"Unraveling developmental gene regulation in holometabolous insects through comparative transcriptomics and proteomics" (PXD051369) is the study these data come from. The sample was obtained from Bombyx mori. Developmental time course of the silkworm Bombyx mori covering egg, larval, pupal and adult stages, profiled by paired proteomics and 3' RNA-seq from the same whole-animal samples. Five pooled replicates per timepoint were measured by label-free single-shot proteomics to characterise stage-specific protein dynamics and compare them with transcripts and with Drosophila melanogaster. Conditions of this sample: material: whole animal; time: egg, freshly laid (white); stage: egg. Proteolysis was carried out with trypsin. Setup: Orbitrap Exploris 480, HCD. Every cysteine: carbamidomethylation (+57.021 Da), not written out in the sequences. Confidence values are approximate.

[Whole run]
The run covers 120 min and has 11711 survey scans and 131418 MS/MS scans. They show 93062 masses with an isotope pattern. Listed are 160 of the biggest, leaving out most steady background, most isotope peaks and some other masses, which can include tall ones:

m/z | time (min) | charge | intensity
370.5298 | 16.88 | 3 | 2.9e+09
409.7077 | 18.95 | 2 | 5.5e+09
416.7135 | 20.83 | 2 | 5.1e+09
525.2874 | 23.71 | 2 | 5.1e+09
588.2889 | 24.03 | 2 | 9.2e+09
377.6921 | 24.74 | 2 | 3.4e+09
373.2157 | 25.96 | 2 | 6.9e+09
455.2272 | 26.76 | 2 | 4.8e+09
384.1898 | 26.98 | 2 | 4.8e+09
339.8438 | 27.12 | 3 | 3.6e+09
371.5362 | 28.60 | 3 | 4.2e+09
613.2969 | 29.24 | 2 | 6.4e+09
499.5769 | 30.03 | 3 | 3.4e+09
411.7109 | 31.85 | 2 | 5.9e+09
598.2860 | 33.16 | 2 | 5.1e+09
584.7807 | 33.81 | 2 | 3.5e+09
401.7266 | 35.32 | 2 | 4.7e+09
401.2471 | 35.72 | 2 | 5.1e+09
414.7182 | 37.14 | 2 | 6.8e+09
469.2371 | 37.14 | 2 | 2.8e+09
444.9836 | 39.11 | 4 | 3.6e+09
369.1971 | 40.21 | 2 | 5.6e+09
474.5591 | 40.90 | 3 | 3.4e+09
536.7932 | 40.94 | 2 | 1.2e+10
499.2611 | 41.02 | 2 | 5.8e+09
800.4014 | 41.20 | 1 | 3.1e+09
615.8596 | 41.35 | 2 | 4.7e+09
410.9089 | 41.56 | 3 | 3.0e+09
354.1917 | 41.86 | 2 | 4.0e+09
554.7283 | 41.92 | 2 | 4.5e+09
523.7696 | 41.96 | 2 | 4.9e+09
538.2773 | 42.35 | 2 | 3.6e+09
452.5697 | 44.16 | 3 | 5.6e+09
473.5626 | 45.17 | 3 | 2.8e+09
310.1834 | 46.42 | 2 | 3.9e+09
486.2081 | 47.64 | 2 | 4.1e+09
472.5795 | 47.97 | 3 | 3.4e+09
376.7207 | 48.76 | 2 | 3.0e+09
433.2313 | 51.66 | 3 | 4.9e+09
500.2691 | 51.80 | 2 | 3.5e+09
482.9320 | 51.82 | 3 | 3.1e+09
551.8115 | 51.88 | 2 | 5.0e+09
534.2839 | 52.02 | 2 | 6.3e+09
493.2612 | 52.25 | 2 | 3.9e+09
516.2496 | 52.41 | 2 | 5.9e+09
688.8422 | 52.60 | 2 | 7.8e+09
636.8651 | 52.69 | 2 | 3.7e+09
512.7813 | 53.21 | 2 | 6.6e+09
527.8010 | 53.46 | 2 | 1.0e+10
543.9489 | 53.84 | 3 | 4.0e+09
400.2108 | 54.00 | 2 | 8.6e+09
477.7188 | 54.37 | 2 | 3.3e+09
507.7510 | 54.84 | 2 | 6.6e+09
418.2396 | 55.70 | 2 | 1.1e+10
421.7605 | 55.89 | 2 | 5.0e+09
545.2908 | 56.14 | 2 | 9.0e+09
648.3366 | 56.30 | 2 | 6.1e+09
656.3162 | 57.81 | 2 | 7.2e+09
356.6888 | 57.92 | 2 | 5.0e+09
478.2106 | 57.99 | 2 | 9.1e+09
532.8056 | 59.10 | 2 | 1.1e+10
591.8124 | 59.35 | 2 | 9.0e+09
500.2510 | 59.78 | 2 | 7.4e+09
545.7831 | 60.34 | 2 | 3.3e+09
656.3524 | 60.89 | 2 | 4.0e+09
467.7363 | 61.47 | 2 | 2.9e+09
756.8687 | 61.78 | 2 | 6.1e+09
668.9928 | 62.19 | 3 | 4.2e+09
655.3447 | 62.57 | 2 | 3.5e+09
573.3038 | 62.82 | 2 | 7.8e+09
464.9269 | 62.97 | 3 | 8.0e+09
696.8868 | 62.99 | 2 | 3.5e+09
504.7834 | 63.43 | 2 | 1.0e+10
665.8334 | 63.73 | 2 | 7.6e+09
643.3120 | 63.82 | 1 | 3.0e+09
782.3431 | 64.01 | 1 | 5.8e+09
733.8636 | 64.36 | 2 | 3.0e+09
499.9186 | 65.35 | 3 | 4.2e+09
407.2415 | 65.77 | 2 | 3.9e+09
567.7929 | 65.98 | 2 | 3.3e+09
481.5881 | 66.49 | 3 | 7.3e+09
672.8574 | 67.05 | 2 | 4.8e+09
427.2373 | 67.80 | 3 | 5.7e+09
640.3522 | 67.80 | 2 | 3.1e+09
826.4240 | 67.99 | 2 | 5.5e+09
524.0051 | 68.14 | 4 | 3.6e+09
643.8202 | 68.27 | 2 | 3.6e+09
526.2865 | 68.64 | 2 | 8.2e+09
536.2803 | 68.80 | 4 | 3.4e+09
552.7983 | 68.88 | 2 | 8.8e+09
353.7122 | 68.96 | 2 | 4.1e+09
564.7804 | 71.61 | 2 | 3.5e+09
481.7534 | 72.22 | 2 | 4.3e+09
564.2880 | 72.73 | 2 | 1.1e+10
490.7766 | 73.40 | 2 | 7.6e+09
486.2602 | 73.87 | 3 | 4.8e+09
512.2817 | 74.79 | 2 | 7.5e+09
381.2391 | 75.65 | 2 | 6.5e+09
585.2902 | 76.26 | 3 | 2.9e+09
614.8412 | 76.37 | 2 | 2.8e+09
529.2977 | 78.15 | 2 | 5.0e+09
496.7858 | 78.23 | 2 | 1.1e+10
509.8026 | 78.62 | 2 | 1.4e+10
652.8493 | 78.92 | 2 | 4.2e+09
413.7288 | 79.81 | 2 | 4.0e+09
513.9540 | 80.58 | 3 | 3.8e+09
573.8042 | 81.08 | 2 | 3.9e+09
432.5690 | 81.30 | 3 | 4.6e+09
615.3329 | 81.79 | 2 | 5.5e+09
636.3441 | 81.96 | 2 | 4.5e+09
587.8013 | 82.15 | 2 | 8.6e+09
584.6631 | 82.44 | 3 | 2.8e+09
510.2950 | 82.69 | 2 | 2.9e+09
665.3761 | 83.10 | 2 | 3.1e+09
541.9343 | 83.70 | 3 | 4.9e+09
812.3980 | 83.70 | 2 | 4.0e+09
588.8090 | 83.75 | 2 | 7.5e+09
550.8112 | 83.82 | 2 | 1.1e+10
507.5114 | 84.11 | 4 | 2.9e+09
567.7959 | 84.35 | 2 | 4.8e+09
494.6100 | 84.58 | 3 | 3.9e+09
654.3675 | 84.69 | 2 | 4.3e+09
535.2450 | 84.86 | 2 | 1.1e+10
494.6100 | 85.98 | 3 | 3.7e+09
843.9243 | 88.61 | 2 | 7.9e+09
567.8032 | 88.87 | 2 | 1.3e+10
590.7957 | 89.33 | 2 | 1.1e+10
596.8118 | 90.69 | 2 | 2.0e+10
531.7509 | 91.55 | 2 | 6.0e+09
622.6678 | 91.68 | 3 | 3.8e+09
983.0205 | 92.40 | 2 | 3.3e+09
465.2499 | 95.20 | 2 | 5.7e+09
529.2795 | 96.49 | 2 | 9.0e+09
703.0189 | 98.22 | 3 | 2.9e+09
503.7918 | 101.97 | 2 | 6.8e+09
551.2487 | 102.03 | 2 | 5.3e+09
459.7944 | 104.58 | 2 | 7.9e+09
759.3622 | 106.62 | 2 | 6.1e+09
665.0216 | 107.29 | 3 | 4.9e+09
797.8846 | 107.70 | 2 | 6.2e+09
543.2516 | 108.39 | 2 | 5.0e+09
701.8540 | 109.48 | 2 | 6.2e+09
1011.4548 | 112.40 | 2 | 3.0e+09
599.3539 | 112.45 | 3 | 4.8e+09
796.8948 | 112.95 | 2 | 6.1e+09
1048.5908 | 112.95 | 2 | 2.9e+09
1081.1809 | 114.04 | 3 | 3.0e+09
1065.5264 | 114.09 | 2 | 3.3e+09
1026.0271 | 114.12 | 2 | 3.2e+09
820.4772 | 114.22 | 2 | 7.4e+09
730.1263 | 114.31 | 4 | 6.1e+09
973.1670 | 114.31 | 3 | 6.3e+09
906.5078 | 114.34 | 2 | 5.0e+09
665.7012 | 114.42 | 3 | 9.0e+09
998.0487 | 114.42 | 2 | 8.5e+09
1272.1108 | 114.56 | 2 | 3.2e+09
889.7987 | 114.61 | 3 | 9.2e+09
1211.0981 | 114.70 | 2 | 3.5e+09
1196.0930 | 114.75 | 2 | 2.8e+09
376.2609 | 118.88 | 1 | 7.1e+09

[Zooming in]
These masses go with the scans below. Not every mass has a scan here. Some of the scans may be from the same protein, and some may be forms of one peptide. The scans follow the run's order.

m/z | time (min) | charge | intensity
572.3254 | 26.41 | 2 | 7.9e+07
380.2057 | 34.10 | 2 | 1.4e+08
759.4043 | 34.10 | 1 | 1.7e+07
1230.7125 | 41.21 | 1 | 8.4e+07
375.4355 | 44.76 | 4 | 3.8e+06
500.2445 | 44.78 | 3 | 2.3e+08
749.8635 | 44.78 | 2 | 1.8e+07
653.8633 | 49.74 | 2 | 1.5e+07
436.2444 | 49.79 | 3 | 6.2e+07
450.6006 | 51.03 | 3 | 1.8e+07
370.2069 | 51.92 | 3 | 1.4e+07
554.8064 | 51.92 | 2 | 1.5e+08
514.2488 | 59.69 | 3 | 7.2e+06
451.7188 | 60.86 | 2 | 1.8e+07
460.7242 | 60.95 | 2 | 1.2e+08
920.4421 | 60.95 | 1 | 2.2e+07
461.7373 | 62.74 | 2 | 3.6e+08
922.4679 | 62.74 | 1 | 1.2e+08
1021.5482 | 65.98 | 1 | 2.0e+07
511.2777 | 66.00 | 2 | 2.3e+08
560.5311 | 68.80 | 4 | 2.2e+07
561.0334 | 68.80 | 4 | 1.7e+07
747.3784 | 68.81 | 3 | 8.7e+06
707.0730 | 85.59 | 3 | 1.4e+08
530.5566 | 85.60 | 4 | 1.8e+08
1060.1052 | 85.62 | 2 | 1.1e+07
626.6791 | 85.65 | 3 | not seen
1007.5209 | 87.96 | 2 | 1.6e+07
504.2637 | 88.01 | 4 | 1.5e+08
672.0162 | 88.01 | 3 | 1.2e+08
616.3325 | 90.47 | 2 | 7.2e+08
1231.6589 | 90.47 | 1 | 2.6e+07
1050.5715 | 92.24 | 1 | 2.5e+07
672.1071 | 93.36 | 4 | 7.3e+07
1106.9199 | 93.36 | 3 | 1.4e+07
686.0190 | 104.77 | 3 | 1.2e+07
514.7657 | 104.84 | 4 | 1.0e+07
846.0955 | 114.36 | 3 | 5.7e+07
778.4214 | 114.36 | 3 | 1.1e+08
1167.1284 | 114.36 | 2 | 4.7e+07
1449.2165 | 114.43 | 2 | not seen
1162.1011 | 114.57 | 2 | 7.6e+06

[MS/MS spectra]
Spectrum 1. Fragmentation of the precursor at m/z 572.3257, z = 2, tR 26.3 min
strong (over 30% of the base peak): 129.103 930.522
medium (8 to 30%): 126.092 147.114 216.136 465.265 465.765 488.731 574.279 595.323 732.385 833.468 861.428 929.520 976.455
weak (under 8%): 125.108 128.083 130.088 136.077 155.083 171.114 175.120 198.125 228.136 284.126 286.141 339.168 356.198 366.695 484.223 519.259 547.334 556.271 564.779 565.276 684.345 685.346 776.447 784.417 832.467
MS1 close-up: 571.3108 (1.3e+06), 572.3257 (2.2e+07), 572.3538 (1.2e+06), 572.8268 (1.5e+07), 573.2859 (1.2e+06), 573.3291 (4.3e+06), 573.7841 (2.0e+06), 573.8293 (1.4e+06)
What each peak is: 147.114 (y1 +K); 216.136 (b2 +SK); 129.103 (y1-H2O); 130.088 (y1-NH3); 198.125 (b2-H2O)
Best candidate: SKPGEVTQAVK
Confidence: low, 60%
Also possible: another sequence or form [low, 40%]

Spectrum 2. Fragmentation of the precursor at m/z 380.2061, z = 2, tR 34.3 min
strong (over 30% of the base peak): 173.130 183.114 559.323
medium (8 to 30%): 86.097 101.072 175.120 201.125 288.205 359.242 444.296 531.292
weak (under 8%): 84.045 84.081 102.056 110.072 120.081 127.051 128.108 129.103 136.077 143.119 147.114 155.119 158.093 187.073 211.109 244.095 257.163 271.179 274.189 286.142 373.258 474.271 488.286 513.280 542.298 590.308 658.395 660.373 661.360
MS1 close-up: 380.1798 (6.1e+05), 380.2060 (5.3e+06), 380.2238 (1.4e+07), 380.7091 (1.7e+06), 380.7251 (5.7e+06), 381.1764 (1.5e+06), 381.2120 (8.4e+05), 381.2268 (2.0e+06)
What each peak is: 175.120 (y1 +R); 288.205 (y2 +L); 359.242 (y3 +A); 474.271 (y4 +D); 531.292 (y5 +G); 286.142 (b3 +EVG); 158.093 (y1-NH3); 271.179 (y2-NH3); 513.280 (y5-H2O); 211.109 (b2-H2O); 102.056 (a1); 201.125 (a2); 244.095 (int. GDA); 84.045 (imm(E-H2O)); 86.097 (imm(L/I))
Best candidate: EVGDALR
Confidence: high, 95%
Also possible: none

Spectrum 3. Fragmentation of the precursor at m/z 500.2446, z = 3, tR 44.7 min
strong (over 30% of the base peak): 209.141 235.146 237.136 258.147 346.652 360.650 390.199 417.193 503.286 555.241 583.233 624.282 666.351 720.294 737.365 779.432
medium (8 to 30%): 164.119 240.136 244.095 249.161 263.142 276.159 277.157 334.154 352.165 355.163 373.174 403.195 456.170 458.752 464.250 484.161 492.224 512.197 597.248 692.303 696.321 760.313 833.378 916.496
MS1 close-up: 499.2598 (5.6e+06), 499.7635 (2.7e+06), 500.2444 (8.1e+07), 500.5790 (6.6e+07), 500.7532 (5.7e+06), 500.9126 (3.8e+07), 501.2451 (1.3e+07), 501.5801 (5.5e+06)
What each peak is: 276.159 (y2 +EK); 390.199 (y3 +N); 503.286 (y4 +L); 666.351 (y5 +Y); 779.432 (y6 +I); 916.496 (y7 +H); 458.752 (y7(2+)); 237.136 (b2 +HV); 352.165 (b3 +D); 512.197 (b4 +C); 583.233 (b5 +A); 720.294 (b6 +H); 360.650 (b6(2+)); 833.378 (b7 +I); 417.193 (b7(2+)); 258.147 (y2-H2O); 373.174 (y3-NH3); 334.154 (b3-H2O); 209.141 (a2); 555.241 (a5); 692.303 (a6); 244.095 (int. NE); 249.161 (int. IY-CO); 277.157 (int. IY); 484.161 (int. DCAH)
Best candidate: HVDCAHIYLNEK
Confidence: very high, 99%
Also possible: none

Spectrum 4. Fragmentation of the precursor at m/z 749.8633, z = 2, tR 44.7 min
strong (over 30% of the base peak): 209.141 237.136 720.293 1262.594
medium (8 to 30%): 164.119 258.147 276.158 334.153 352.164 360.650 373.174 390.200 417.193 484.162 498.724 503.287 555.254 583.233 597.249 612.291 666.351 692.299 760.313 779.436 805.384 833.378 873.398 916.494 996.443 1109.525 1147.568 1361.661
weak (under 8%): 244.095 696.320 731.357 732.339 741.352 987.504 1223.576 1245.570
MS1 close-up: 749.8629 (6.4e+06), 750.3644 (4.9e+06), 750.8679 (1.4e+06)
Same neutral mass as scan 3, at another charge and at about the same time. The peaks in common include that scan's b7, b7(2+), y2, y3, y4, y5, y6 and y7.
What each peak is: 276.158 (y2 +EK); 390.200 (y3 +N); 503.287 (y4 +L); 666.351 (y5 +Y); 779.436 (y6 +I); 916.494 (y7 +H); 1147.568 (y9 +CA); 1262.594 (y10 +D); 1361.661 (y11 +V); 237.136 (b2 +HV); 352.164 (b3 +D); 583.233 (b5 +CA); 720.293 (b6 +H); 360.650 (b6(2+)); 833.378 (b7 +I); 417.193 (b7(2+)); 996.443 (b8 +Y); 498.724 (b8(2+)); 1109.525 (b9 +L); 1223.576 (b10 +N); 612.291 (b10(2+)); 258.147 (y2-H2O); 373.174 (y3-NH3); 1245.570 (y10-NH3); 334.153 (b3-H2O); 209.141 (a2); 692.299 (a6); 805.384 (a7); 741.352 (p-NH3(2+)); 244.095 (int. NE); 484.162 (int. DCAH)
Best candidate: HVDCAHIYLNEK
Confidence: very high, 99%
Also possible: none

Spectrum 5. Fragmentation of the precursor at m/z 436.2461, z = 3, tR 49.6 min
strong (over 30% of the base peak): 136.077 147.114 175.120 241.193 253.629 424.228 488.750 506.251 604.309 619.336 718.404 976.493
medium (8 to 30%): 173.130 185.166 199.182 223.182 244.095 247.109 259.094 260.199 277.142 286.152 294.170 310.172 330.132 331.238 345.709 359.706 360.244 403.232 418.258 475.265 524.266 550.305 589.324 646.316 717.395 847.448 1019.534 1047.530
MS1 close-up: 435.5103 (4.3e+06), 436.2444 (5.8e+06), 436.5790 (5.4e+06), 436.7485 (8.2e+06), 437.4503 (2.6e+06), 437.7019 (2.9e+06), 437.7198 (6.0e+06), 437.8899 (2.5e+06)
What each peak is: 147.114 (y1 +K); 260.199 (y2 +I); 331.238 (y3 +A); 589.324 (y5 +EE); 294.170 (b2 +HR); 506.251 (b4 +PD); 253.629 (b4(2+)); 619.336 (b5 +L); 310.172 (b5(2+)); 718.404 (b6 +V); 359.706 (b6(2+)); 847.448 (b7 +E); 424.228 (b7(2+)); 976.493 (b8 +E); 488.750 (b8(2+)); 1047.530 (b9 +A); 524.266 (b9(2+)); 277.142 (b2-NH3); 1019.534 (a9); 259.094 (int. EE); 330.132 (int. EEA)
Best candidate: HRPDLVEEAIK
Confidence: very high, 99%
Also possible: none

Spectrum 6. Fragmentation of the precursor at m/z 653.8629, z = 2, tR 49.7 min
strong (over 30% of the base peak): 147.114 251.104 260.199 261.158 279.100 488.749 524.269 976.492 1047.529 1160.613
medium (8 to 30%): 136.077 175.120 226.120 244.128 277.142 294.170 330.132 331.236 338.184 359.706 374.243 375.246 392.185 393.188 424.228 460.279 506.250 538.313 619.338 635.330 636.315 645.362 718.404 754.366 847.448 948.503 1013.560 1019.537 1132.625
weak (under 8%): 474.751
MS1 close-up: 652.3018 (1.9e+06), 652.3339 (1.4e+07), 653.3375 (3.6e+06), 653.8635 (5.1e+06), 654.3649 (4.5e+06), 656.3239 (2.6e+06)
Same neutral mass as scan 5, at another charge and at about the same time. Shared peaks include that scan's b7(2+), b8, b8(2+), b9, b9(2+), y1, y2 and y3.
What each peak is: 147.114 (y1 +K); 260.199 (y2 +I); 331.236 (y3 +A); 460.279 (y4 +E); 1013.560 (y9); 294.170 (b2 +HR); 506.250 (b4 +PD); 619.338 (b5 +L); 718.404 (b6 +V); 359.706 (b6(2+)); 847.448 (b7 +E); 424.228 (b7(2+)); 976.492 (b8 +E); 488.749 (b8(2+)); 1047.529 (b9 +A); 524.269 (b9(2+)); 1160.613 (b10 +I); 277.142 (b2-NH3); 948.503 (a8); 1019.537 (a9); 1132.625 (a10); 330.132 (int. EEA)
Best candidate: HRPDLVEEAIK
Confidence: very high, 99%
Also possible: none

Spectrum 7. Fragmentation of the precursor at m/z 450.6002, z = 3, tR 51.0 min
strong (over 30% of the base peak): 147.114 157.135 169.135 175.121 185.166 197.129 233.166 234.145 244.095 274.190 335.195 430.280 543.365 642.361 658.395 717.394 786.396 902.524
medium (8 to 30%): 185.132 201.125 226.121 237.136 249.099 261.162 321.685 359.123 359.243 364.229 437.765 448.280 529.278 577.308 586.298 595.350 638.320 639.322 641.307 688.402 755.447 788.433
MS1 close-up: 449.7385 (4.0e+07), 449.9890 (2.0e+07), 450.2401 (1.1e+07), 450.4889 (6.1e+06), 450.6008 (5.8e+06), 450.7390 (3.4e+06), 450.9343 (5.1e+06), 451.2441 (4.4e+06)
What each peak is: 147.114 (y1 +K); 234.145 (y2 +S); 335.195 (y3 +T); 448.280 (y4 +I); 595.350 (y5 +F); 642.361 (b5); 321.685 (b5(2+)); 755.447 (b6 +I); 902.524 (b7 +F); 529.278 (int. KRED)
Best candidate: IKREDIFITSK
Confidence: very high, 98%
Also possible: none

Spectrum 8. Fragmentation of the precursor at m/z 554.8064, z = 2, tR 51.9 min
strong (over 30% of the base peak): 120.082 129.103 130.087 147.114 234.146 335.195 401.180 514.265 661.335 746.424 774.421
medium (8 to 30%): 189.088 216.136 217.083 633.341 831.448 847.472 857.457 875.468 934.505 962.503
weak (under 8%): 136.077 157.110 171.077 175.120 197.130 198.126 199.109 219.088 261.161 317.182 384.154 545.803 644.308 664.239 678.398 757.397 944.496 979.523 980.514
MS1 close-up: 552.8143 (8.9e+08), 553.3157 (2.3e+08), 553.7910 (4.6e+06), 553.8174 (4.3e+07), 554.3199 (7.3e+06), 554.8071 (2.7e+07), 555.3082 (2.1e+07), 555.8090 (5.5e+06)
What each peak is: 147.114 (y1 +K); 234.146 (y2 +S); 335.195 (y3 +T); 401.180 (b3 +RED); 514.265 (b4 +I); 661.335 (b5 +F); 774.421 (b6 +I); 875.468 (b7 +T); 962.503 (b8 +S); 129.103 (y1-H2O); 130.087 (y1-NH3); 216.136 (y2-H2O); 317.182 (y3-H2O); 384.154 (b3-NH3); 644.308 (b5-NH3); 757.397 (b6-NH3); 857.457 (b7-H2O); 944.496 (b8-H2O); 633.341 (a5); 746.424 (a6); 847.472 (a7); 934.505 (a8); 545.803 (p-H2O(2+)); 171.077 (int. TS-H2O); 189.088 (int. TS); 261.161 (int. IF); 120.082 (imm(F))
Best candidate: REDIFITSK
Confidence: low, 50%
Also possible: REDLFITSK [low, 50%]
These differ only by I and L, which have the same mass.

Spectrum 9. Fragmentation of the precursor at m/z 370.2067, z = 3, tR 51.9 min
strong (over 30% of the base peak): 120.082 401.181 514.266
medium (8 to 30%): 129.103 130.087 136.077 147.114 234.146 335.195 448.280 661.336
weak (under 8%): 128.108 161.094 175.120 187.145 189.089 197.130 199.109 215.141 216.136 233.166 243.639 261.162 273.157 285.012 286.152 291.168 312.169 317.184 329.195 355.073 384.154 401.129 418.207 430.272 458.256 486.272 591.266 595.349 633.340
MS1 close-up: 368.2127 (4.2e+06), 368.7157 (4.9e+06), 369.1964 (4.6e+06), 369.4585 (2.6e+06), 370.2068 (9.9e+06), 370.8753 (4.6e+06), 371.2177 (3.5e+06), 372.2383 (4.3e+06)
What each peak is: 147.114 (y1 +K); 234.146 (y2 +S); 335.195 (y3 +T); 448.280 (y4 +I); 595.349 (y5 +F); 286.152 (b2 +RE); 401.181 (b3 +D); 514.266 (b4 +I); 661.336 (b5 +F); 129.103 (y1-H2O); 130.087 (y1-NH3); 216.136 (y2-H2O); 317.184 (y3-H2O); 430.272 (y4-H2O); 384.154 (b3-NH3); 486.272 (a4); 633.340 (a5); 161.094 (int. TS-CO); 187.145 (int. IT-CO); 189.089 (int. TS); 197.130 (int. IT-H2O); 215.141 (int. IT); 233.166 (int. IF-CO); 261.162 (int. IF); 120.082 (imm(F))
Best candidate: REDIFITSK
Confidence: low, 50%
Also possible: REDLFITSK [low, 50%]
These differ only by I and L, which have the same mass.

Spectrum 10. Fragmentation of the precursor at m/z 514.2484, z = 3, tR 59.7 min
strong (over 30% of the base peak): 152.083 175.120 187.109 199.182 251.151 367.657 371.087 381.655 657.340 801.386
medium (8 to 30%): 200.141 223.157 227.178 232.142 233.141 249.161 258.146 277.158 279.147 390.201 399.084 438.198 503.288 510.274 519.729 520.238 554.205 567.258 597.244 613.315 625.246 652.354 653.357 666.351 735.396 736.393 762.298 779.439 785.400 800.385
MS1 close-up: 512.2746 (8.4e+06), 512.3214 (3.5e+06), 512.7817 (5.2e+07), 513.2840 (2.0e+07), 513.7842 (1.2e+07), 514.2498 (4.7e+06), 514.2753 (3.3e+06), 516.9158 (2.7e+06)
What each peak is: 390.201 (y3 +NEK); 503.288 (y4 +L); 666.351 (y5 +Y); 779.439 (y6 +I); 279.147 (b2 +[Acetyl]-HV); 554.205 (b4 +DC); 625.246 (b5 +A); 762.298 (b6 +H); 381.655 (b6(2+)); 438.198 (b7(2+) +I); 519.729 (b8(2+) +Y); 258.146 (y2-H2O); 567.258 (b9-H2O(2+)); 152.083 (a1); 251.151 (a2); 597.244 (a5)
Best candidate: [Acetyl]-HVDCAHIYLNEK
Confidence: very low, 35%
Also possible: another sequence or form [moderate, 65%]

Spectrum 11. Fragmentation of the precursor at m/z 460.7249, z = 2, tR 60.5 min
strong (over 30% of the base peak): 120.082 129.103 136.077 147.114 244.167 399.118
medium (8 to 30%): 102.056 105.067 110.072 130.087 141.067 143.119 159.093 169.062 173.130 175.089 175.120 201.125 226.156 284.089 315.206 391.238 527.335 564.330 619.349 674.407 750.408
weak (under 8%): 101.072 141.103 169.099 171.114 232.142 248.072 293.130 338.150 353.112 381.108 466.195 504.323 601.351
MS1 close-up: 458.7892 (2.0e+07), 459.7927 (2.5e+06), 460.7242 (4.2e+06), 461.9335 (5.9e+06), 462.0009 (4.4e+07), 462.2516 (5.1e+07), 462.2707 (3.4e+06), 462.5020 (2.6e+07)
What each peak is: 147.114 (y1 +K); 244.167 (y2 +P); 391.238 (y3 +F); 504.323 (y4 +L); 619.349 (y5 +D); 129.103 (y1-H2O); 130.087 (y1-NH3); 226.156 (y2-H2O); 169.062 (b2-H2O); 284.089 (b3-H2O); 399.118 (b4-H2O); 102.056 (a1); 120.082 (imm(F))
Best candidate: EGDDLFPK
Confidence: very high, 99%
Also possible: none

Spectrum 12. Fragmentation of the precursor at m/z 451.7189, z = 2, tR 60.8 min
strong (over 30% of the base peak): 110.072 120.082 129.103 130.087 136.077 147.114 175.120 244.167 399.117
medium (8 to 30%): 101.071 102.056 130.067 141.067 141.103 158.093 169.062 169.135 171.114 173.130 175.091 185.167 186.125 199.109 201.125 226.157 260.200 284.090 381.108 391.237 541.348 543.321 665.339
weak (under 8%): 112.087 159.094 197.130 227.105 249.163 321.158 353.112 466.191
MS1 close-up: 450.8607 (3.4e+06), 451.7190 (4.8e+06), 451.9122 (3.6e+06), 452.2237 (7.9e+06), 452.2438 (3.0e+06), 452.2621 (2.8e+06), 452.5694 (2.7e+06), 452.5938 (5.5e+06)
Relative to scan 11, the neutral mass is about 18.01 Da lighter. The peaks in common include that scan's y1, y2 and y3.
What each peak is: 147.114 (y1 +K); 244.167 (y2 +P); 391.237 (y3 +F); 169.062 (b2 +[Glu->pyro-Glu]-EG); 284.090 (b3 +D); 399.117 (b4 +D); 129.103 (y1-H2O); 130.087 (y1-NH3); 226.157 (y2-H2O); 381.108 (b4-H2O); 141.067 (a2); 102.056 (imm(E)); 120.082 (imm(F))
Best candidate: [Glu->pyro-Glu]-EGDDLFPK
Confidence: moderate, 75%
Also possible: another sequence or form [very low, 25%]

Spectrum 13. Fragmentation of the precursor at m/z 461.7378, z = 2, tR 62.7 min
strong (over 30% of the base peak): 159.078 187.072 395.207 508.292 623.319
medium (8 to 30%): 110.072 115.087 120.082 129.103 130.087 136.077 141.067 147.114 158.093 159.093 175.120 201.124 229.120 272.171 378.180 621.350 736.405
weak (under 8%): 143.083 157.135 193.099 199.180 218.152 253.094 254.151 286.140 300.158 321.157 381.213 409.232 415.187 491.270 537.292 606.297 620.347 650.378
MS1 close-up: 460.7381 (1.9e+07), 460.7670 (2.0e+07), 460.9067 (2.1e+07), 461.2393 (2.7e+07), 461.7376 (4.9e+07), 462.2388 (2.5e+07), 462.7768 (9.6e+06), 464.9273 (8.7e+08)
What each peak is: 175.120 (y1 +R); 395.207 (y3 +GY); 508.292 (y4 +I); 623.319 (y5 +D); 736.405 (y6 +I); 187.072 (b2 +DA); 300.158 (b3 +I); 415.187 (b4 +D); 158.093 (y1-NH3); 321.157 (y2-NH3); 378.180 (y3-NH3); 491.270 (y4-NH3); 606.297 (y5-NH3); 159.078 (a2); 201.124 (int. ID-CO); 229.120 (int. ID); 286.140 (int. DIG); 136.077 (imm(Y))
Best candidate: DAIDIGYR
Confidence: very high, 99%
Also possible: none

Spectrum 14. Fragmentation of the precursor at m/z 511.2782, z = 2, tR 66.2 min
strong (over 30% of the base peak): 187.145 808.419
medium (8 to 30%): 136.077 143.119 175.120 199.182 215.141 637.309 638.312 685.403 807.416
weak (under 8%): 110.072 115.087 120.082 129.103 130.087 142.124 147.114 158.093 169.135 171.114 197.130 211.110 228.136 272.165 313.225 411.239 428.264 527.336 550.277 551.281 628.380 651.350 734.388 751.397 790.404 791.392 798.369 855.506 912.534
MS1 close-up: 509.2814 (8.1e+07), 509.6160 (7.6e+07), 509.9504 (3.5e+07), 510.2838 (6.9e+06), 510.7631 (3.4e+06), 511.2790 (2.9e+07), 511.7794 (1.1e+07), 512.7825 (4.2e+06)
What each peak is: 175.120 (y1 +R); 550.277 (y4 +NFN); 637.309 (y5 +S); 807.416 (y7 +GL); 215.141 (b2 +TI); 272.165 (b3 +G); 158.093 (y1-NH3); 197.130 (b2-H2O); 187.145 (a2); 143.119 (int. IG-CO); 171.114 (int. IG); 120.082 (imm(F))
Best candidate: TIGLSNFNR
Confidence: very high, 99%
Also possible: none

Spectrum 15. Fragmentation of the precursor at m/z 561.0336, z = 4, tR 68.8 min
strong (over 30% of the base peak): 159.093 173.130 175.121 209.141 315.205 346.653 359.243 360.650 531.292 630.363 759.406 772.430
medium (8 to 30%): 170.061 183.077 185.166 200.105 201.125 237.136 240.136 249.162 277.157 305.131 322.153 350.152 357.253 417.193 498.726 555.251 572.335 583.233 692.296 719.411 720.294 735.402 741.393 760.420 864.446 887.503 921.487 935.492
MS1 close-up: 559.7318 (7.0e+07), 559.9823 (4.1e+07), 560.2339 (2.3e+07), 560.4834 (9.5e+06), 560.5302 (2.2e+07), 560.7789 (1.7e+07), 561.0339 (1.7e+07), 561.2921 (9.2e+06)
What each peak is: 175.121 (y1 +R); 359.243 (y3 +AL); 531.292 (y5 +GD); 630.363 (y6 +V); 759.406 (y7 +E); 887.503 (y8 +K); 760.420 (y13(2+)); 237.136 (b2 +HV); 583.233 (b5 +DCA); 720.294 (b6 +H); 360.650 (b6(2+)); 417.193 (b7(2+) +I); 498.726 (b8(2+) +Y); 741.393 (y7-H2O); 209.141 (a2); 692.296 (a6); 249.162 (int. IY-CO); 277.157 (int. IY)
Best candidate: HVDCAHIYLNEKEVGDALR as its M+2 isotope
Confidence: very high, 99%
Also possible: none

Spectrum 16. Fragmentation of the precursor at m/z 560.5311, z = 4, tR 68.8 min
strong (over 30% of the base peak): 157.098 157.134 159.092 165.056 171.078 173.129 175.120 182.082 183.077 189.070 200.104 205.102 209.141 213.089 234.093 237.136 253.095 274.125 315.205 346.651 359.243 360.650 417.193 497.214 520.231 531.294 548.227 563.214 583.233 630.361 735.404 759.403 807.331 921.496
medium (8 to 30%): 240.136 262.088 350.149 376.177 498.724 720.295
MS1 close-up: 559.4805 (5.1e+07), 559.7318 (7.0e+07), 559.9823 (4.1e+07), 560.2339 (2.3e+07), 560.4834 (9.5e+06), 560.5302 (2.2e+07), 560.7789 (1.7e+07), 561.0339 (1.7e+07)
Compared with scan 4, the neutral mass is about 740.38 Da heavier. Shared peaks include scan 4's b2, b5, b6, b6(2+), b7(2+) and b8(2+).
What each peak is: 175.120 (y1 +R); 359.243 (y3 +AL); 531.294 (y5 +GD); 630.361 (y6 +V); 759.403 (y7 +E); 237.136 (b2 +HV); 583.233 (b5 +DCA); 720.295 (b6 +H); 360.650 (b6(2+)); 417.193 (b7(2+) +I); 498.724 (b8(2+) +Y); 209.141 (a2)
Best candidate: HVDCAHIYLNEKEVGDALR
Confidence: very high, 99%
Also possible: none

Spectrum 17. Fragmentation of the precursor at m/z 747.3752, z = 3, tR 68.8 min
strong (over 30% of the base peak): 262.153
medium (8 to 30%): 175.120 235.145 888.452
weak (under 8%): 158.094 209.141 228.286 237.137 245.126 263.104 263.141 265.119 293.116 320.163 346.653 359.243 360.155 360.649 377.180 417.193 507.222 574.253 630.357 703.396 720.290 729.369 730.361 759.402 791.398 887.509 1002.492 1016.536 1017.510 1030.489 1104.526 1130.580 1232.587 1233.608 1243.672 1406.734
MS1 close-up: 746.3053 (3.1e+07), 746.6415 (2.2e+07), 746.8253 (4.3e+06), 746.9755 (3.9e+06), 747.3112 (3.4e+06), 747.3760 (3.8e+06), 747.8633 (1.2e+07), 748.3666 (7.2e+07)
What each peak is: 175.120 (y1 +R); 359.243 (y3 +AL); 630.357 (y6 +VGD); 759.402 (y7 +E); 887.509 (y8 +K); 1016.536 (y9 +E); 1130.580 (y10 +N); 1243.672 (y11 +L); 1406.734 (y12 +Y); 237.137 (b2 +HV); 720.290 (b6); 360.649 (b6(2+)); 417.193 (b7(2+) +I); 158.094 (y1-NH3); 209.141 (a2)
Best candidate: HVDCAHIYLNEKEVGDALR as its M+1 isotope
Confidence: very high, 99%
Also possible: none

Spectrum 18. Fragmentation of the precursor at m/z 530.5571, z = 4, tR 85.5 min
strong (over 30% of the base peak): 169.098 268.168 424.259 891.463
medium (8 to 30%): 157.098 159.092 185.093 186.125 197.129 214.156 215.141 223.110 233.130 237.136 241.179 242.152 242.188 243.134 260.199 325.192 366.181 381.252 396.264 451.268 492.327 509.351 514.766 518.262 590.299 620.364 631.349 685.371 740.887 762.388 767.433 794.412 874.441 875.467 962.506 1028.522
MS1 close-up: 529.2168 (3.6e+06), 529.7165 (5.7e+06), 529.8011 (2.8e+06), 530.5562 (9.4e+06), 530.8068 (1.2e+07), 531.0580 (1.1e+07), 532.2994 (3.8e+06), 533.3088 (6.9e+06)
What each peak is: 518.262 (y4); 631.349 (y5 +L); 794.412 (y6 +Y); 891.463 (y7 +P); 1028.522 (y8 +H); 514.766 (y8(2+)); 685.371 (y11(2+) +IEV); 242.188 (b2 +IK); 509.351 (b5 +PAV); 874.441 (y7-NH3); 740.887 (y12-NH3(2+)); 197.129 (b4-NH3(2+)); 492.327 (b5-NH3); 268.168 (int. PAV); 366.181 (int. EVH); 381.252 (int. PAVL); 396.264 (int. KPAV)
Best candidate: IKPAVLQIEVHPYLNQEK
Confidence: high, 90%
Also possible: none

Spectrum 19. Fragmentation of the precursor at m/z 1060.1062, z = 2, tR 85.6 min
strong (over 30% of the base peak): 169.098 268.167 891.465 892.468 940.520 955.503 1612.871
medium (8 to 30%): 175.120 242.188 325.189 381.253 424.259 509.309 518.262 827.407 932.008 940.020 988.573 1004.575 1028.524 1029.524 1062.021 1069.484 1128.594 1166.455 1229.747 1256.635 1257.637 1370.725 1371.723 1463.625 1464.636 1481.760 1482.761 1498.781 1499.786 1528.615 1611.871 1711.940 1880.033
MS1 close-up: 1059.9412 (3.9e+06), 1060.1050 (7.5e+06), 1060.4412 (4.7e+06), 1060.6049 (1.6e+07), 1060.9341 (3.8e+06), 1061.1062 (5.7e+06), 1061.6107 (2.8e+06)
Same neutral mass as scan 18, at another charge and at about the same time. The peaks in common include that scan's b2, y4, y7 and y8.
What each peak is: 518.262 (y4); 891.465 (y7 +PYL); 1028.524 (y8 +H); 1256.635 (y10 +EV); 242.188 (b2 +IK)
Best candidate: IKPAVLQIEVHPYLNQEK
Confidence: high, 90%
Also possible: none

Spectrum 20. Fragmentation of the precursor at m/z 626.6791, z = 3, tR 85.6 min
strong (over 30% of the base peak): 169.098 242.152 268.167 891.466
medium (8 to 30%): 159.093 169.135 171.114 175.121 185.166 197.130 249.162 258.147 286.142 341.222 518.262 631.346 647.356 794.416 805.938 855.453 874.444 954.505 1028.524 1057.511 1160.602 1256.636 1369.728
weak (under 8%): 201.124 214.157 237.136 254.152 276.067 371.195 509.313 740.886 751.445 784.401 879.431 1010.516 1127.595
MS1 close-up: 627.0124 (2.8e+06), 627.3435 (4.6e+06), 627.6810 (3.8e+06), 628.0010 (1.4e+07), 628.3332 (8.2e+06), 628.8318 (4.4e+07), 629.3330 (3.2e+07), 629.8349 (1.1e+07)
Relative to scan 19, this peptide measures about 241.18 Da lighter. The peaks in common include that scan's y4, y7, y8 and y10.
What each peak is: 518.262 (y4); 631.346 (y5 +L); 794.416 (y6 +Y); 891.466 (y7 +P); 1028.524 (y8 +H); 1127.595 (y9 +V); 1256.636 (y10 +E); 1369.728 (y11 +I); 805.938 (y13(2+) +LQ); 169.098 (b2 +PA); 268.167 (b3 +V); 509.313 (b5 +LQ); 751.445 (b7 +IE); 258.147 (y2-H2O); 874.444 (y7-NH3); 1010.516 (y8-H2O); 740.886 (y12-NH3(2+)); 171.114 (int. AV); 214.157 (int. LQ-CO); 237.136 (int. VH); 242.152 (int. LQ); 341.222 (int. VLQ); 371.195 (int. QIE)
Best candidate: PAVLQIEVHPYLNQEK
Confidence: very high, 99%
Also possible: none

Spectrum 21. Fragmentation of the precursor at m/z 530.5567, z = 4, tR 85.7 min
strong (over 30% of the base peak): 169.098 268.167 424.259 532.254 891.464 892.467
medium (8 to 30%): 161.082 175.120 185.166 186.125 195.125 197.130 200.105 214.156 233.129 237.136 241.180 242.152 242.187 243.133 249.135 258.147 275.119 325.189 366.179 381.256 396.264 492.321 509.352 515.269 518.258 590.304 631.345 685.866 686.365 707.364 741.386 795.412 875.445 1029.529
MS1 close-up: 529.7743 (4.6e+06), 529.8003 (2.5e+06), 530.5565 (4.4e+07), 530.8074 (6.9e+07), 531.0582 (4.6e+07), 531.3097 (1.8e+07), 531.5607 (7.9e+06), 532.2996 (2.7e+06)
The same neutral mass as scan 19, in a different charge state and at about the same time. Recurring here: scan 19's b2, y4 and y7.
What each peak is: 518.258 (y4); 631.345 (y5 +L); 891.464 (y7 +PY); 242.187 (b2 +IK); 509.352 (b5 +PAV); 258.147 (y2-H2O); 197.130 (b4-NH3(2+)); 492.321 (b5-NH3)
Best candidate: IKPAVLQIEVHPYLNQEK
Confidence: high, 90%
Also possible: none

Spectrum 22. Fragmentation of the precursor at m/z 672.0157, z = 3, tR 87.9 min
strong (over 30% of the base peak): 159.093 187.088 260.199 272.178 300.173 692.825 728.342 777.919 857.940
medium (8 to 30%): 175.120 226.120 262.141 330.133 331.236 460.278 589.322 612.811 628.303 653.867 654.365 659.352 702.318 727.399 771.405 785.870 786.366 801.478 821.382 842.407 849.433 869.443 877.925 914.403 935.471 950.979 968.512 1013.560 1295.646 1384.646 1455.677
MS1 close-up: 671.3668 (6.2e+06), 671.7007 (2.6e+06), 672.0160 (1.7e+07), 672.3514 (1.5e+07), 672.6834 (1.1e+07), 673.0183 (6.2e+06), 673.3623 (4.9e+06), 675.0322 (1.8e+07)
Against scan 5, the neutral mass is about 707.31 Da heavier. The peaks in common include that scan's y2, y3 and y5. Shifted by that mass, divided by the ion's charge: scan 5's b8(2+) to 842.407 (b13(2+) here), b9(2+) to 877.925 (b14(2+) here).
What each peak is: 260.199 (y2 +IK); 331.236 (y3 +A); 460.278 (y4 +E); 589.322 (y5 +E); 801.478 (y7 +LV); 1013.560 (y9 +PD); 653.867 (y11(2+) +HR); 727.399 (y12(2+) +F); 777.919 (y13(2+) +T); 857.940 (y14(2+) +C); 950.979 (y15(2+) +W); 300.173 (b2 +LW); 842.407 (b13(2+)); 877.925 (b14(2+) +A); 849.433 (y14-NH3(2+)); 272.178 (a2); 330.133 (int. EEA); 159.093 (imm(W)); 654.365 (y11(2+)+i)
Best candidate: LWCTFHRPDLVEEAIK
Confidence: very high, 99%
Also possible: none

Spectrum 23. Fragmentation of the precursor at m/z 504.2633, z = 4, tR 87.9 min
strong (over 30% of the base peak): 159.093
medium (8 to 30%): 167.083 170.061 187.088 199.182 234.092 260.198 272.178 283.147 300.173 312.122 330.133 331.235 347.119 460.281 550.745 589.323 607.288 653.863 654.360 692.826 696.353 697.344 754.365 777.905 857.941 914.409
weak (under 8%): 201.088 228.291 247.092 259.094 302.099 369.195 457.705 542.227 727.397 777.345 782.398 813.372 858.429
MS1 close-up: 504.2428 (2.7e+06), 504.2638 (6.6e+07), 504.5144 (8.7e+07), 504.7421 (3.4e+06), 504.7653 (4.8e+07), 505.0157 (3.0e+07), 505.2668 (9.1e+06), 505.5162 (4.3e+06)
The same neutral mass as scan 22, at another charge and at about the same time. Shared peaks include scan 22's b2, y2, y3, y4, y5, y11(2+), y12(2+) and y14(2+).
What each peak is: 260.198 (y2 +IK); 331.235 (y3 +A); 460.281 (y4 +E); 589.323 (y5 +E); 653.863 (y11(2+)); 727.397 (y12(2+) +F); 857.941 (y14(2+) +CT); 300.173 (b2 +LW); 607.288 (b9(2+)); 272.178 (a2); 201.088 (int. EA); 259.094 (int. EE); 312.122 (int. EEA-H2O); 330.133 (int. EEA); 347.119 (int. WC); 159.093 (imm(W)); 654.360 (y11(2+)+i)
Best candidate: LWCTFHRPDLVEEAIK
Confidence: very high, 98%
Also possible: none

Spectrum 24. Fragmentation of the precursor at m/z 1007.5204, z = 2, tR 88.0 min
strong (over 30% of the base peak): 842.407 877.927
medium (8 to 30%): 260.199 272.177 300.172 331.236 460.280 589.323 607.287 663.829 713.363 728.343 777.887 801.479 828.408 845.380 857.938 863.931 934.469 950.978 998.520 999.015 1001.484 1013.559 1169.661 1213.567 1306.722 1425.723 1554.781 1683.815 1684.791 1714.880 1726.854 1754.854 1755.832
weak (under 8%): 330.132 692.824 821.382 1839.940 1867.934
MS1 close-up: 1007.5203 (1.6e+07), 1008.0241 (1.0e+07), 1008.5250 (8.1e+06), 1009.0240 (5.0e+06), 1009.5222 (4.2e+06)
The same neutral mass as scan 22, at another charge and at about the same time. The peaks in common include that scan's y2, y3, y4, y5, y7, y9, y14(2+) and y15(2+).
What each peak is: 260.199 (y2 +IK); 331.236 (y3 +A); 460.280 (y4 +E); 589.323 (y5 +E); 801.479 (y7 +LV); 1013.559 (y9 +PD); 1169.661 (y10 +R); 1306.722 (y11 +H); 1714.880 (y14 +CTF); 857.938 (y14(2+)); 950.978 (y15(2+) +W); 300.172 (b2 +LW); 845.380 (b6); 1001.484 (b7 +R); 1213.567 (b9 +PD); 607.287 (b9(2+)); 663.829 (b10(2+) +L); 1425.723 (b11 +V); 713.363 (b11(2+)); 777.887 (b12(2+) +E); 1683.815 (b13 +E); 842.407 (b13(2+)); 1754.854 (b14 +A); 877.927 (b14(2+)); 1867.934 (b15 +I); 934.469 (b15(2+)); 272.177 (a2); 1726.854 (a14); 1839.940 (a15); 998.520 (p-H2O(2+)); 999.015 (p-NH3(2+)); 330.132 (int. EEA)
Best candidate: LWCTFHRPDLVEEAIK
Confidence: very high, 99%
Also possible: none

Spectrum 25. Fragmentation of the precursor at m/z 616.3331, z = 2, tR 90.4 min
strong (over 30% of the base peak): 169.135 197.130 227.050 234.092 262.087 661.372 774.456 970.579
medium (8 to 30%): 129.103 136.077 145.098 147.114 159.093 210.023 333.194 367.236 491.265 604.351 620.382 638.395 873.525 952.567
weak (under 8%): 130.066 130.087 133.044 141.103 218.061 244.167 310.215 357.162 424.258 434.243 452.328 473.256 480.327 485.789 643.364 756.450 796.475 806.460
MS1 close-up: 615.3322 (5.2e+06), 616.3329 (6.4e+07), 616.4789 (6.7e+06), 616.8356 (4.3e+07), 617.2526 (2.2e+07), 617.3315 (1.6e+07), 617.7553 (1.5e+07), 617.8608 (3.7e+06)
What each peak is: 147.114 (y1 +K); 333.194 (y2 +W); 434.243 (y3 +T); 491.265 (y4 +G); 604.351 (y5 +L); 661.372 (y6 +G); 774.456 (y7 +I); 873.525 (y8 +V); 970.579 (y9 +P); 485.789 (y9(2+)); 262.087 (b2 +TC); 129.103 (y1-H2O); 130.087 (y1-NH3); 473.256 (y4-H2O); 643.364 (y6-H2O); 756.450 (y7-H2O); 952.567 (y9-H2O); 234.092 (a2); 169.135 (int. PV-CO); 197.130 (int. PV); 310.215 (int. PVI); 357.162 (int. CPV); 367.236 (int. PVIG); 133.044 (imm(C(cam))); 159.093 (imm(W))
Best candidate: TCPVIGLGTWK
Confidence: very high, 99%
Also possible: none

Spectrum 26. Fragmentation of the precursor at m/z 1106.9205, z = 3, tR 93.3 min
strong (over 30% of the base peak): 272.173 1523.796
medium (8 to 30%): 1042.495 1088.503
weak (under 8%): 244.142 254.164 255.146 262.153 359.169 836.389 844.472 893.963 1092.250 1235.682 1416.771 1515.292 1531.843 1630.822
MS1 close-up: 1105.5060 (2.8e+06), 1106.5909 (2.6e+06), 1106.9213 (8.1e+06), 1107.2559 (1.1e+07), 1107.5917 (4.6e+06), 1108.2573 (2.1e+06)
What each peak is: 272.173 (y2 +PR); 1235.682 (y11); 1531.843 (y15); 844.472 (y16(2+) +R); 244.142 (b2 +SR); 359.169 (b3 +D); 1630.822 (b16); 893.963 (b17(2+) +R); 1523.796 (b30(2+)); 254.164 (y2-H2O); 255.146 (y2-NH3); 1416.771 (y14-H2O); 1515.292 (b30-NH3(2+))
Best candidate: SRDIAVTAYSPLGSPDRPGAAPTAPQLLQDPR as its M+1 isotope
Confidence: low, 60%
Also possible: another sequence or form [low, 40%]

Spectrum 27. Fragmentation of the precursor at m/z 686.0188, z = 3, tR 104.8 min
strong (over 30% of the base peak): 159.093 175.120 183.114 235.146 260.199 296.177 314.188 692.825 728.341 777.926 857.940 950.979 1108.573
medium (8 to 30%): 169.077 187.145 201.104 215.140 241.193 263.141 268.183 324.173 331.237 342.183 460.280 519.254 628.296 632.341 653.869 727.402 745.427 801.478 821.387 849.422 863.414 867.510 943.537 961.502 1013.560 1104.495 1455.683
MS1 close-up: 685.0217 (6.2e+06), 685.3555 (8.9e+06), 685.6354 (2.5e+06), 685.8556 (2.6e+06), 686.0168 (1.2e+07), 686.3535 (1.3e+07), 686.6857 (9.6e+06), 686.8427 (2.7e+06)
Compared with scan 24, this peptide measures about 42.01 Da heavier. Recurring here: scan 24's y2, y3, y4, y7, y9, y14(2+) and y15(2+). Moved by the same mass, divided by the ion's charge: that scan's b2 to 342.183, b9(2+) to 628.296, b13(2+) to 863.414.
What each peak is: 260.199 (y2 +IK); 331.237 (y3 +A); 460.280 (y4 +E); 801.478 (y7 +LVE); 1013.560 (y9 +PD); 653.869 (y11(2+) +HR); 727.402 (y12(2+) +F); 777.926 (y13(2+) +T); 857.940 (y14(2+) +C); 950.979 (y15(2+) +W); 342.183 (b2 +[Acetyl]-LW); 628.296 (b9(2+)); 863.414 (b13(2+)); 849.422 (y14-NH3(2+)); 324.173 (b2-H2O); 314.188 (a2); 159.093 (imm(W))
Best candidate: [Acetyl]-LWCTFHRPDLVEEAIK
Confidence: high, 85%
Also possible: another sequence or form [very low, 15%]

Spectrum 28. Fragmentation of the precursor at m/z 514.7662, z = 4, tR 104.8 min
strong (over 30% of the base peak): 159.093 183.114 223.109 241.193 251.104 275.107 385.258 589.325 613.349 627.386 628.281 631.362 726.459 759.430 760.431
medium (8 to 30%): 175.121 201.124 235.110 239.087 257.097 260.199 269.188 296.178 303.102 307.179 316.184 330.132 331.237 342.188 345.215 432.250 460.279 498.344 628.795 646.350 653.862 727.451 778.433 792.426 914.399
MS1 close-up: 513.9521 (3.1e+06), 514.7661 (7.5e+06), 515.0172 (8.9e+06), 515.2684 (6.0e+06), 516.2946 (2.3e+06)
What each peak is: 260.199 (y2 +IK); 331.237 (y3 +A); 460.279 (y4 +E); 589.325 (y5 +E); 653.862 (y11(2+)); 342.188 (b2 +[Acetyl]-LW); 628.281 (b9(2+)); 159.093 (imm(W))
Best candidate: [Acetyl]-LWCTFHRPDLVEEAIK
Confidence: very low, 35%
Also possible: another sequence or form [moderate, 65%]

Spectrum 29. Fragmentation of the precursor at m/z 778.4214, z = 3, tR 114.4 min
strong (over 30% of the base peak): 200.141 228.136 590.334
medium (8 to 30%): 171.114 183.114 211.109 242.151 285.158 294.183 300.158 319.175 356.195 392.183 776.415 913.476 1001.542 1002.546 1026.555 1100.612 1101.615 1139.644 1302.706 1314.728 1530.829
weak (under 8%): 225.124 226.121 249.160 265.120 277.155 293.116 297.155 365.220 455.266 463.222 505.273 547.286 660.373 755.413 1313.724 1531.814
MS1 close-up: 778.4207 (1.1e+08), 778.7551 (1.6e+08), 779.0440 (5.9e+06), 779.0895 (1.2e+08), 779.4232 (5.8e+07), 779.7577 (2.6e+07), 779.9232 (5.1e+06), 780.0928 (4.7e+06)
What each peak is: 294.183 (y2 +FK); 365.220 (y3 +A); 183.114 (y3(2+)); 590.334 (y5 +PQ); 776.415 (y6 +W); 913.476 (y7 +H); 1026.555 (y8 +I); 1139.644 (y9 +L); 1302.706 (y10 +Y); 1530.829 (y12 +DL); 228.136 (b2 +NL); 285.158 (b3 +G); 277.155 (y2-NH3); 505.273 (y8-NH3(2+)); 211.109 (b2-NH3); 200.141 (a2); 171.114 (int. LG); 226.121 (int. PQ); 265.120 (int. EY-CO); 293.116 (int. EY); 297.155 (int. PQA); 300.158 (int. GLE); 392.183 (int. YLD); 463.222 (int. GLEY)
Best candidate: NLGLEYLDLYLIHWPQAFK
Confidence: very high, 99%
Also possible: none

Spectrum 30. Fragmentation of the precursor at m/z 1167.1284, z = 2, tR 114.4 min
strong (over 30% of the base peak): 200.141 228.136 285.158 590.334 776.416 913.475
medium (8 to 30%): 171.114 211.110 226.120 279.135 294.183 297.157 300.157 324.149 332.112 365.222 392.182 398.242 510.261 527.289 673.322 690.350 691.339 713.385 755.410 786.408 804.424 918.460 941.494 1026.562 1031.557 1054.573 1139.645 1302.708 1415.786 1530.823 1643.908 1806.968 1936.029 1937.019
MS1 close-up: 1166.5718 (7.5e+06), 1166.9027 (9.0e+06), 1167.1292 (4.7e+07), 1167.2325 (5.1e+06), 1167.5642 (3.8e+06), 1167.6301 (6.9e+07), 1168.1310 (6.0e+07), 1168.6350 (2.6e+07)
Same neutral mass as scan 29, in a different charge state and at about the same time. Shared peaks include that scan's y3, y5, y6, y7, y8, y9, y10 and y12.
What each peak is: 294.183 (y2 +FK); 365.222 (y3 +A); 590.334 (y5 +PQ); 776.416 (y6 +W); 913.475 (y7 +H); 1026.562 (y8 +I); 1139.645 (y9 +L); 1302.708 (y10 +Y); 1415.786 (y11 +L); 1530.823 (y12 +D); 1643.908 (y13 +L); 1806.968 (y14 +Y); 1936.029 (y15 +E); 228.136 (b2 +NL); 285.158 (b3 +G); 398.242 (b4 +L); 527.289 (b5 +E); 690.350 (b6 +Y); 918.460 (b8 +LD); 1031.557 (b9 +L); 211.110 (b2-NH3); 510.261 (b5-NH3); 673.322 (b6-NH3); 786.408 (b7-NH3); 200.141 (a2); 171.114 (int. LG); 226.120 (int. PQ); 297.157 (int. PQA); 300.157 (int. GLE); 324.149 (int. HW); 392.182 (int. YLD); 1937.019 (y15+i)
Best candidate: NLGLEYLDLYLIHWPQAFK
Confidence: very high, 99%
Also possible: none

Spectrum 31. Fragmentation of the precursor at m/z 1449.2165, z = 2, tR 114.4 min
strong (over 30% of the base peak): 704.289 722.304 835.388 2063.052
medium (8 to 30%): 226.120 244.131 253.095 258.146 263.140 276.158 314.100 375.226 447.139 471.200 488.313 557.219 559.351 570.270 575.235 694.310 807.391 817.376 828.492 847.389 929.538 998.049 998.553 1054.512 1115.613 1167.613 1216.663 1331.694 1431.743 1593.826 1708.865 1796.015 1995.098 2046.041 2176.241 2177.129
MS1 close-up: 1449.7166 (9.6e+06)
What each peak is: 276.158 (y2 +EK); 375.226 (y3 +V); 488.313 (y4 +L); 559.351 (y5 +A); 929.538 (y9); 1115.613 (y10 +W); 1216.663 (y11 +T); 1331.694 (y12 +D); 1593.826 (y14 +YV); 1708.865 (y15 +D); 2063.052 (y19); 447.139 (b4); 575.235 (b5 +K); 722.304 (b6 +F); 835.388 (b7 +I); 258.146 (y2-H2O); 314.100 (b3-H2O); 557.219 (b5-H2O); 704.289 (b6-H2O); 817.376 (b7-H2O); 694.310 (a6); 807.391 (a7); 244.131 (int. DK); 263.140 (int. YV)
Best candidate: DSEDKFIPSAVDYVDTWGALEALVEK
Confidence: very high, 99%
Also possible: none

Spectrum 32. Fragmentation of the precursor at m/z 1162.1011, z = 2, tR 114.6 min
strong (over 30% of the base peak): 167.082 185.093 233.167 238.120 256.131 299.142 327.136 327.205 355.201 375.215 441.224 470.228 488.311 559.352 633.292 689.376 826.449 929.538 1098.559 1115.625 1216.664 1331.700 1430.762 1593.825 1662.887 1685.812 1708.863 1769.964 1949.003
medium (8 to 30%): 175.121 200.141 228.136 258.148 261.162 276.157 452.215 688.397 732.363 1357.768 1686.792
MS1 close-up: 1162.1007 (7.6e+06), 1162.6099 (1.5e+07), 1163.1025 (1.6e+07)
Compared with scan 31, this peptide measures about 574.23 Da lighter. Shared peaks include that scan's y4, y5, y9, y10, y11, y12, y14 and y15. Shifted by that mass: that scan's b7 to 261.162 (b2 here).
What each peak is: 276.157 (y2 +EK); 488.311 (y4 +LV); 559.352 (y5 +A); 688.397 (y6 +E); 929.538 (y9 +GAL); 1115.625 (y10 +W); 1216.664 (y11 +T); 1331.700 (y12 +D); 1430.762 (y13 +V); 1593.825 (y14 +Y); 1708.863 (y15 +D); 261.162 (b2 +FI); 1949.003 (b18); 258.148 (y2-H2O); 233.167 (a2); 238.120 (int. PSA-H2O); 256.131 (int. PSA); 355.201 (int. PSAV); 470.228 (int. PSAVD); 633.292 (int. PSAVDY)
Best candidate: FIPSAVDYVDTWGALEALVEK
Confidence: very high, 99%
Also possible: none

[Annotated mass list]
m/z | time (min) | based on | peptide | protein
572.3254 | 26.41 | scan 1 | SKPGEVTQAVK (uncertain) | NADP-dependent oxidoreductase domain-containing protein (A0A8R2ALZ1), if the peptide is right
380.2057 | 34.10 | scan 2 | EVGDALR | NADP-dependent oxidoreductase domain-containing protein (A0A8R2ALZ1)
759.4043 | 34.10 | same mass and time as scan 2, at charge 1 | EVGDALR | NADP-dependent oxidoreductase domain-containing protein (A0A8R2ALZ1)
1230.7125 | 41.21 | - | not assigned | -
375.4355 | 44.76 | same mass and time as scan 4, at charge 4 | HVDCAHIYLNEK | NADP-dependent oxidoreductase domain-containing protein (A0A8R2ALZ1)
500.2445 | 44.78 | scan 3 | HVDCAHIYLNEK | NADP-dependent oxidoreductase domain-containing protein (A0A8R2ALZ1)
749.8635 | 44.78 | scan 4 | HVDCAHIYLNEK | NADP-dependent oxidoreductase domain-containing protein (A0A8R2ALZ1)
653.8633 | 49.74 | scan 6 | HRPDLVEEAIK | NADP-dependent oxidoreductase domain-containing protein (A0A8R2ALZ1)
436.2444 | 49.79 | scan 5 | HRPDLVEEAIK | NADP-dependent oxidoreductase domain-containing protein (A0A8R2ALZ1)
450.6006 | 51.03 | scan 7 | IKREDIFITSK | NADP-dependent oxidoreductase domain-containing protein (A0A8R2ALZ1)
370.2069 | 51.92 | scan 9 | REDIFITSK (I or L uncertain) | NADP-dependent oxidoreductase domain-containing protein (A0A8R2ALZ1)
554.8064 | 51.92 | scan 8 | REDIFITSK (I or L uncertain) | NADP-dependent oxidoreductase domain-containing protein (A0A8R2ALZ1)
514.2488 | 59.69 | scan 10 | [Acetyl]-HVDCAHIYLNEK (only a guess) | NADP-dependent oxidoreductase domain-containing protein (A0A8R2ALZ1), if the peptide is right
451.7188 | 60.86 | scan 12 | [Glu->pyro-Glu]-EGDDLFPK (uncertain) | NADP-dependent oxidoreductase domain-containing protein (A0A8R2ALZ1), if the peptide is right
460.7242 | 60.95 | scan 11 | EGDDLFPK | NADP-dependent oxidoreductase domain-containing protein (A0A8R2ALZ1)
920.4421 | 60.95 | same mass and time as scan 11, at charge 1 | EGDDLFPK | NADP-dependent oxidoreductase domain-containing protein (A0A8R2ALZ1)
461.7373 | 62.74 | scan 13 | DAIDIGYR | NADP-dependent oxidoreductase domain-containing protein (A0A8R2ALZ1)
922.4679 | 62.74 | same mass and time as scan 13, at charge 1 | DAIDIGYR | NADP-dependent oxidoreductase domain-containing protein (A0A8R2ALZ1)
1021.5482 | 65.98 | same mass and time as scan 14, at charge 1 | TIGLSNFNR | NADP-dependent oxidoreductase domain-containing protein (A0A8R2ALZ1)
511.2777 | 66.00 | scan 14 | TIGLSNFNR | NADP-dependent oxidoreductase domain-containing protein (A0A8R2ALZ1)
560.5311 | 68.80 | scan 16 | HVDCAHIYLNEKEVGDALR | NADP-dependent oxidoreductase domain-containing protein (A0A8R2ALZ1)
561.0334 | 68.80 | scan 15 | HVDCAHIYLNEKEVGDALR as its M+2 isotope | NADP-dependent oxidoreductase domain-containing protein (A0A8R2ALZ1)
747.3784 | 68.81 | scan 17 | HVDCAHIYLNEKEVGDALR as its M+1 isotope | NADP-dependent oxidoreductase domain-containing protein (A0A8R2ALZ1)
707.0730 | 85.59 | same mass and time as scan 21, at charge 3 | IKPAVLQIEVHPYLNQEK | NADP-dependent oxidoreductase domain-containing protein (A0A8R2ALZ1)
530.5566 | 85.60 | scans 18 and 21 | IKPAVLQIEVHPYLNQEK | NADP-dependent oxidoreductase domain-containing protein (A0A8R2ALZ1)
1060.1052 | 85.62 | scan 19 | IKPAVLQIEVHPYLNQEK | NADP-dependent oxidoreductase domain-containing protein (A0A8R2ALZ1)
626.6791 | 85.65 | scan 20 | PAVLQIEVHPYLNQEK | NADP-dependent oxidoreductase domain-containing protein (A0A8R2ALZ1)
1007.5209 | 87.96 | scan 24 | LWCTFHRPDLVEEAIK | NADP-dependent oxidoreductase domain-containing protein (A0A8R2ALZ1)
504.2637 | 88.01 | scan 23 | LWCTFHRPDLVEEAIK | NADP-dependent oxidoreductase domain-containing protein (A0A8R2ALZ1)
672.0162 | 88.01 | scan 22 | LWCTFHRPDLVEEAIK | NADP-dependent oxidoreductase domain-containing protein (A0A8R2ALZ1)
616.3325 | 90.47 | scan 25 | TCPVIGLGTWK | NADP-dependent oxidoreductase domain-containing protein (A0A8R2ALZ1)
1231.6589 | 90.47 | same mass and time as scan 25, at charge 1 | TCPVIGLGTWK | NADP-dependent oxidoreductase domain-containing protein (A0A8R2ALZ1)
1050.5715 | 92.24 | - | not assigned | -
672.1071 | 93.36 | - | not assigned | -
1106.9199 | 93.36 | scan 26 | SRDIAVTAYSPLGSPDRPGAAPTAPQLLQDPR as its M+1 isotope (uncertain) | NADP-dependent oxidoreductase domain-containing protein (A0A8R2ALZ1), if the peptide is right
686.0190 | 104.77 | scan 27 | [Acetyl]-LWCTFHRPDLVEEAIK | NADP-dependent oxidoreductase domain-containing protein (A0A8R2ALZ1)
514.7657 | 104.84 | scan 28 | [Acetyl]-LWCTFHRPDLVEEAIK (only a guess) | NADP-dependent oxidoreductase domain-containing protein (A0A8R2ALZ1), if the peptide is right
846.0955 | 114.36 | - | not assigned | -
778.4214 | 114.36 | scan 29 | NLGLEYLDLYLIHWPQAFK | NADP-dependent oxidoreductase domain-containing protein (A0A8R2ALZ1)
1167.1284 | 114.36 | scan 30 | NLGLEYLDLYLIHWPQAFK | NADP-dependent oxidoreductase domain-containing protein (A0A8R2ALZ1)
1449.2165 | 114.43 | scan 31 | DSEDKFIPSAVDYVDTWGALEALVEK | NADP-dependent oxidoreductase domain-containing protein (A0A8R2ALZ1)
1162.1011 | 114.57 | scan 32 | FIPSAVDYVDTWGALEALVEK | NADP-dependent oxidoreductase domain-containing protein (A0A8R2ALZ1)

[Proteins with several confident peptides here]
- Scans 2, 3, 4, 5, 6, 7, 8, 9, 11, 13, 14, 15, 16, 17, 18, 19, 20, 21, 22, 23, 24, 25, 27, 29, 30, 31 and 32: 16 peptides of NADP-dependent oxidoreductase domain-containing protein (A0A8R2ALZ1). These scans cover residues 14-24, 36-62, 70-96, 101-153, 158-166 and 178-195 of its 315 residues. Scans 1, 10, 12, 26 and 28 may belong here too.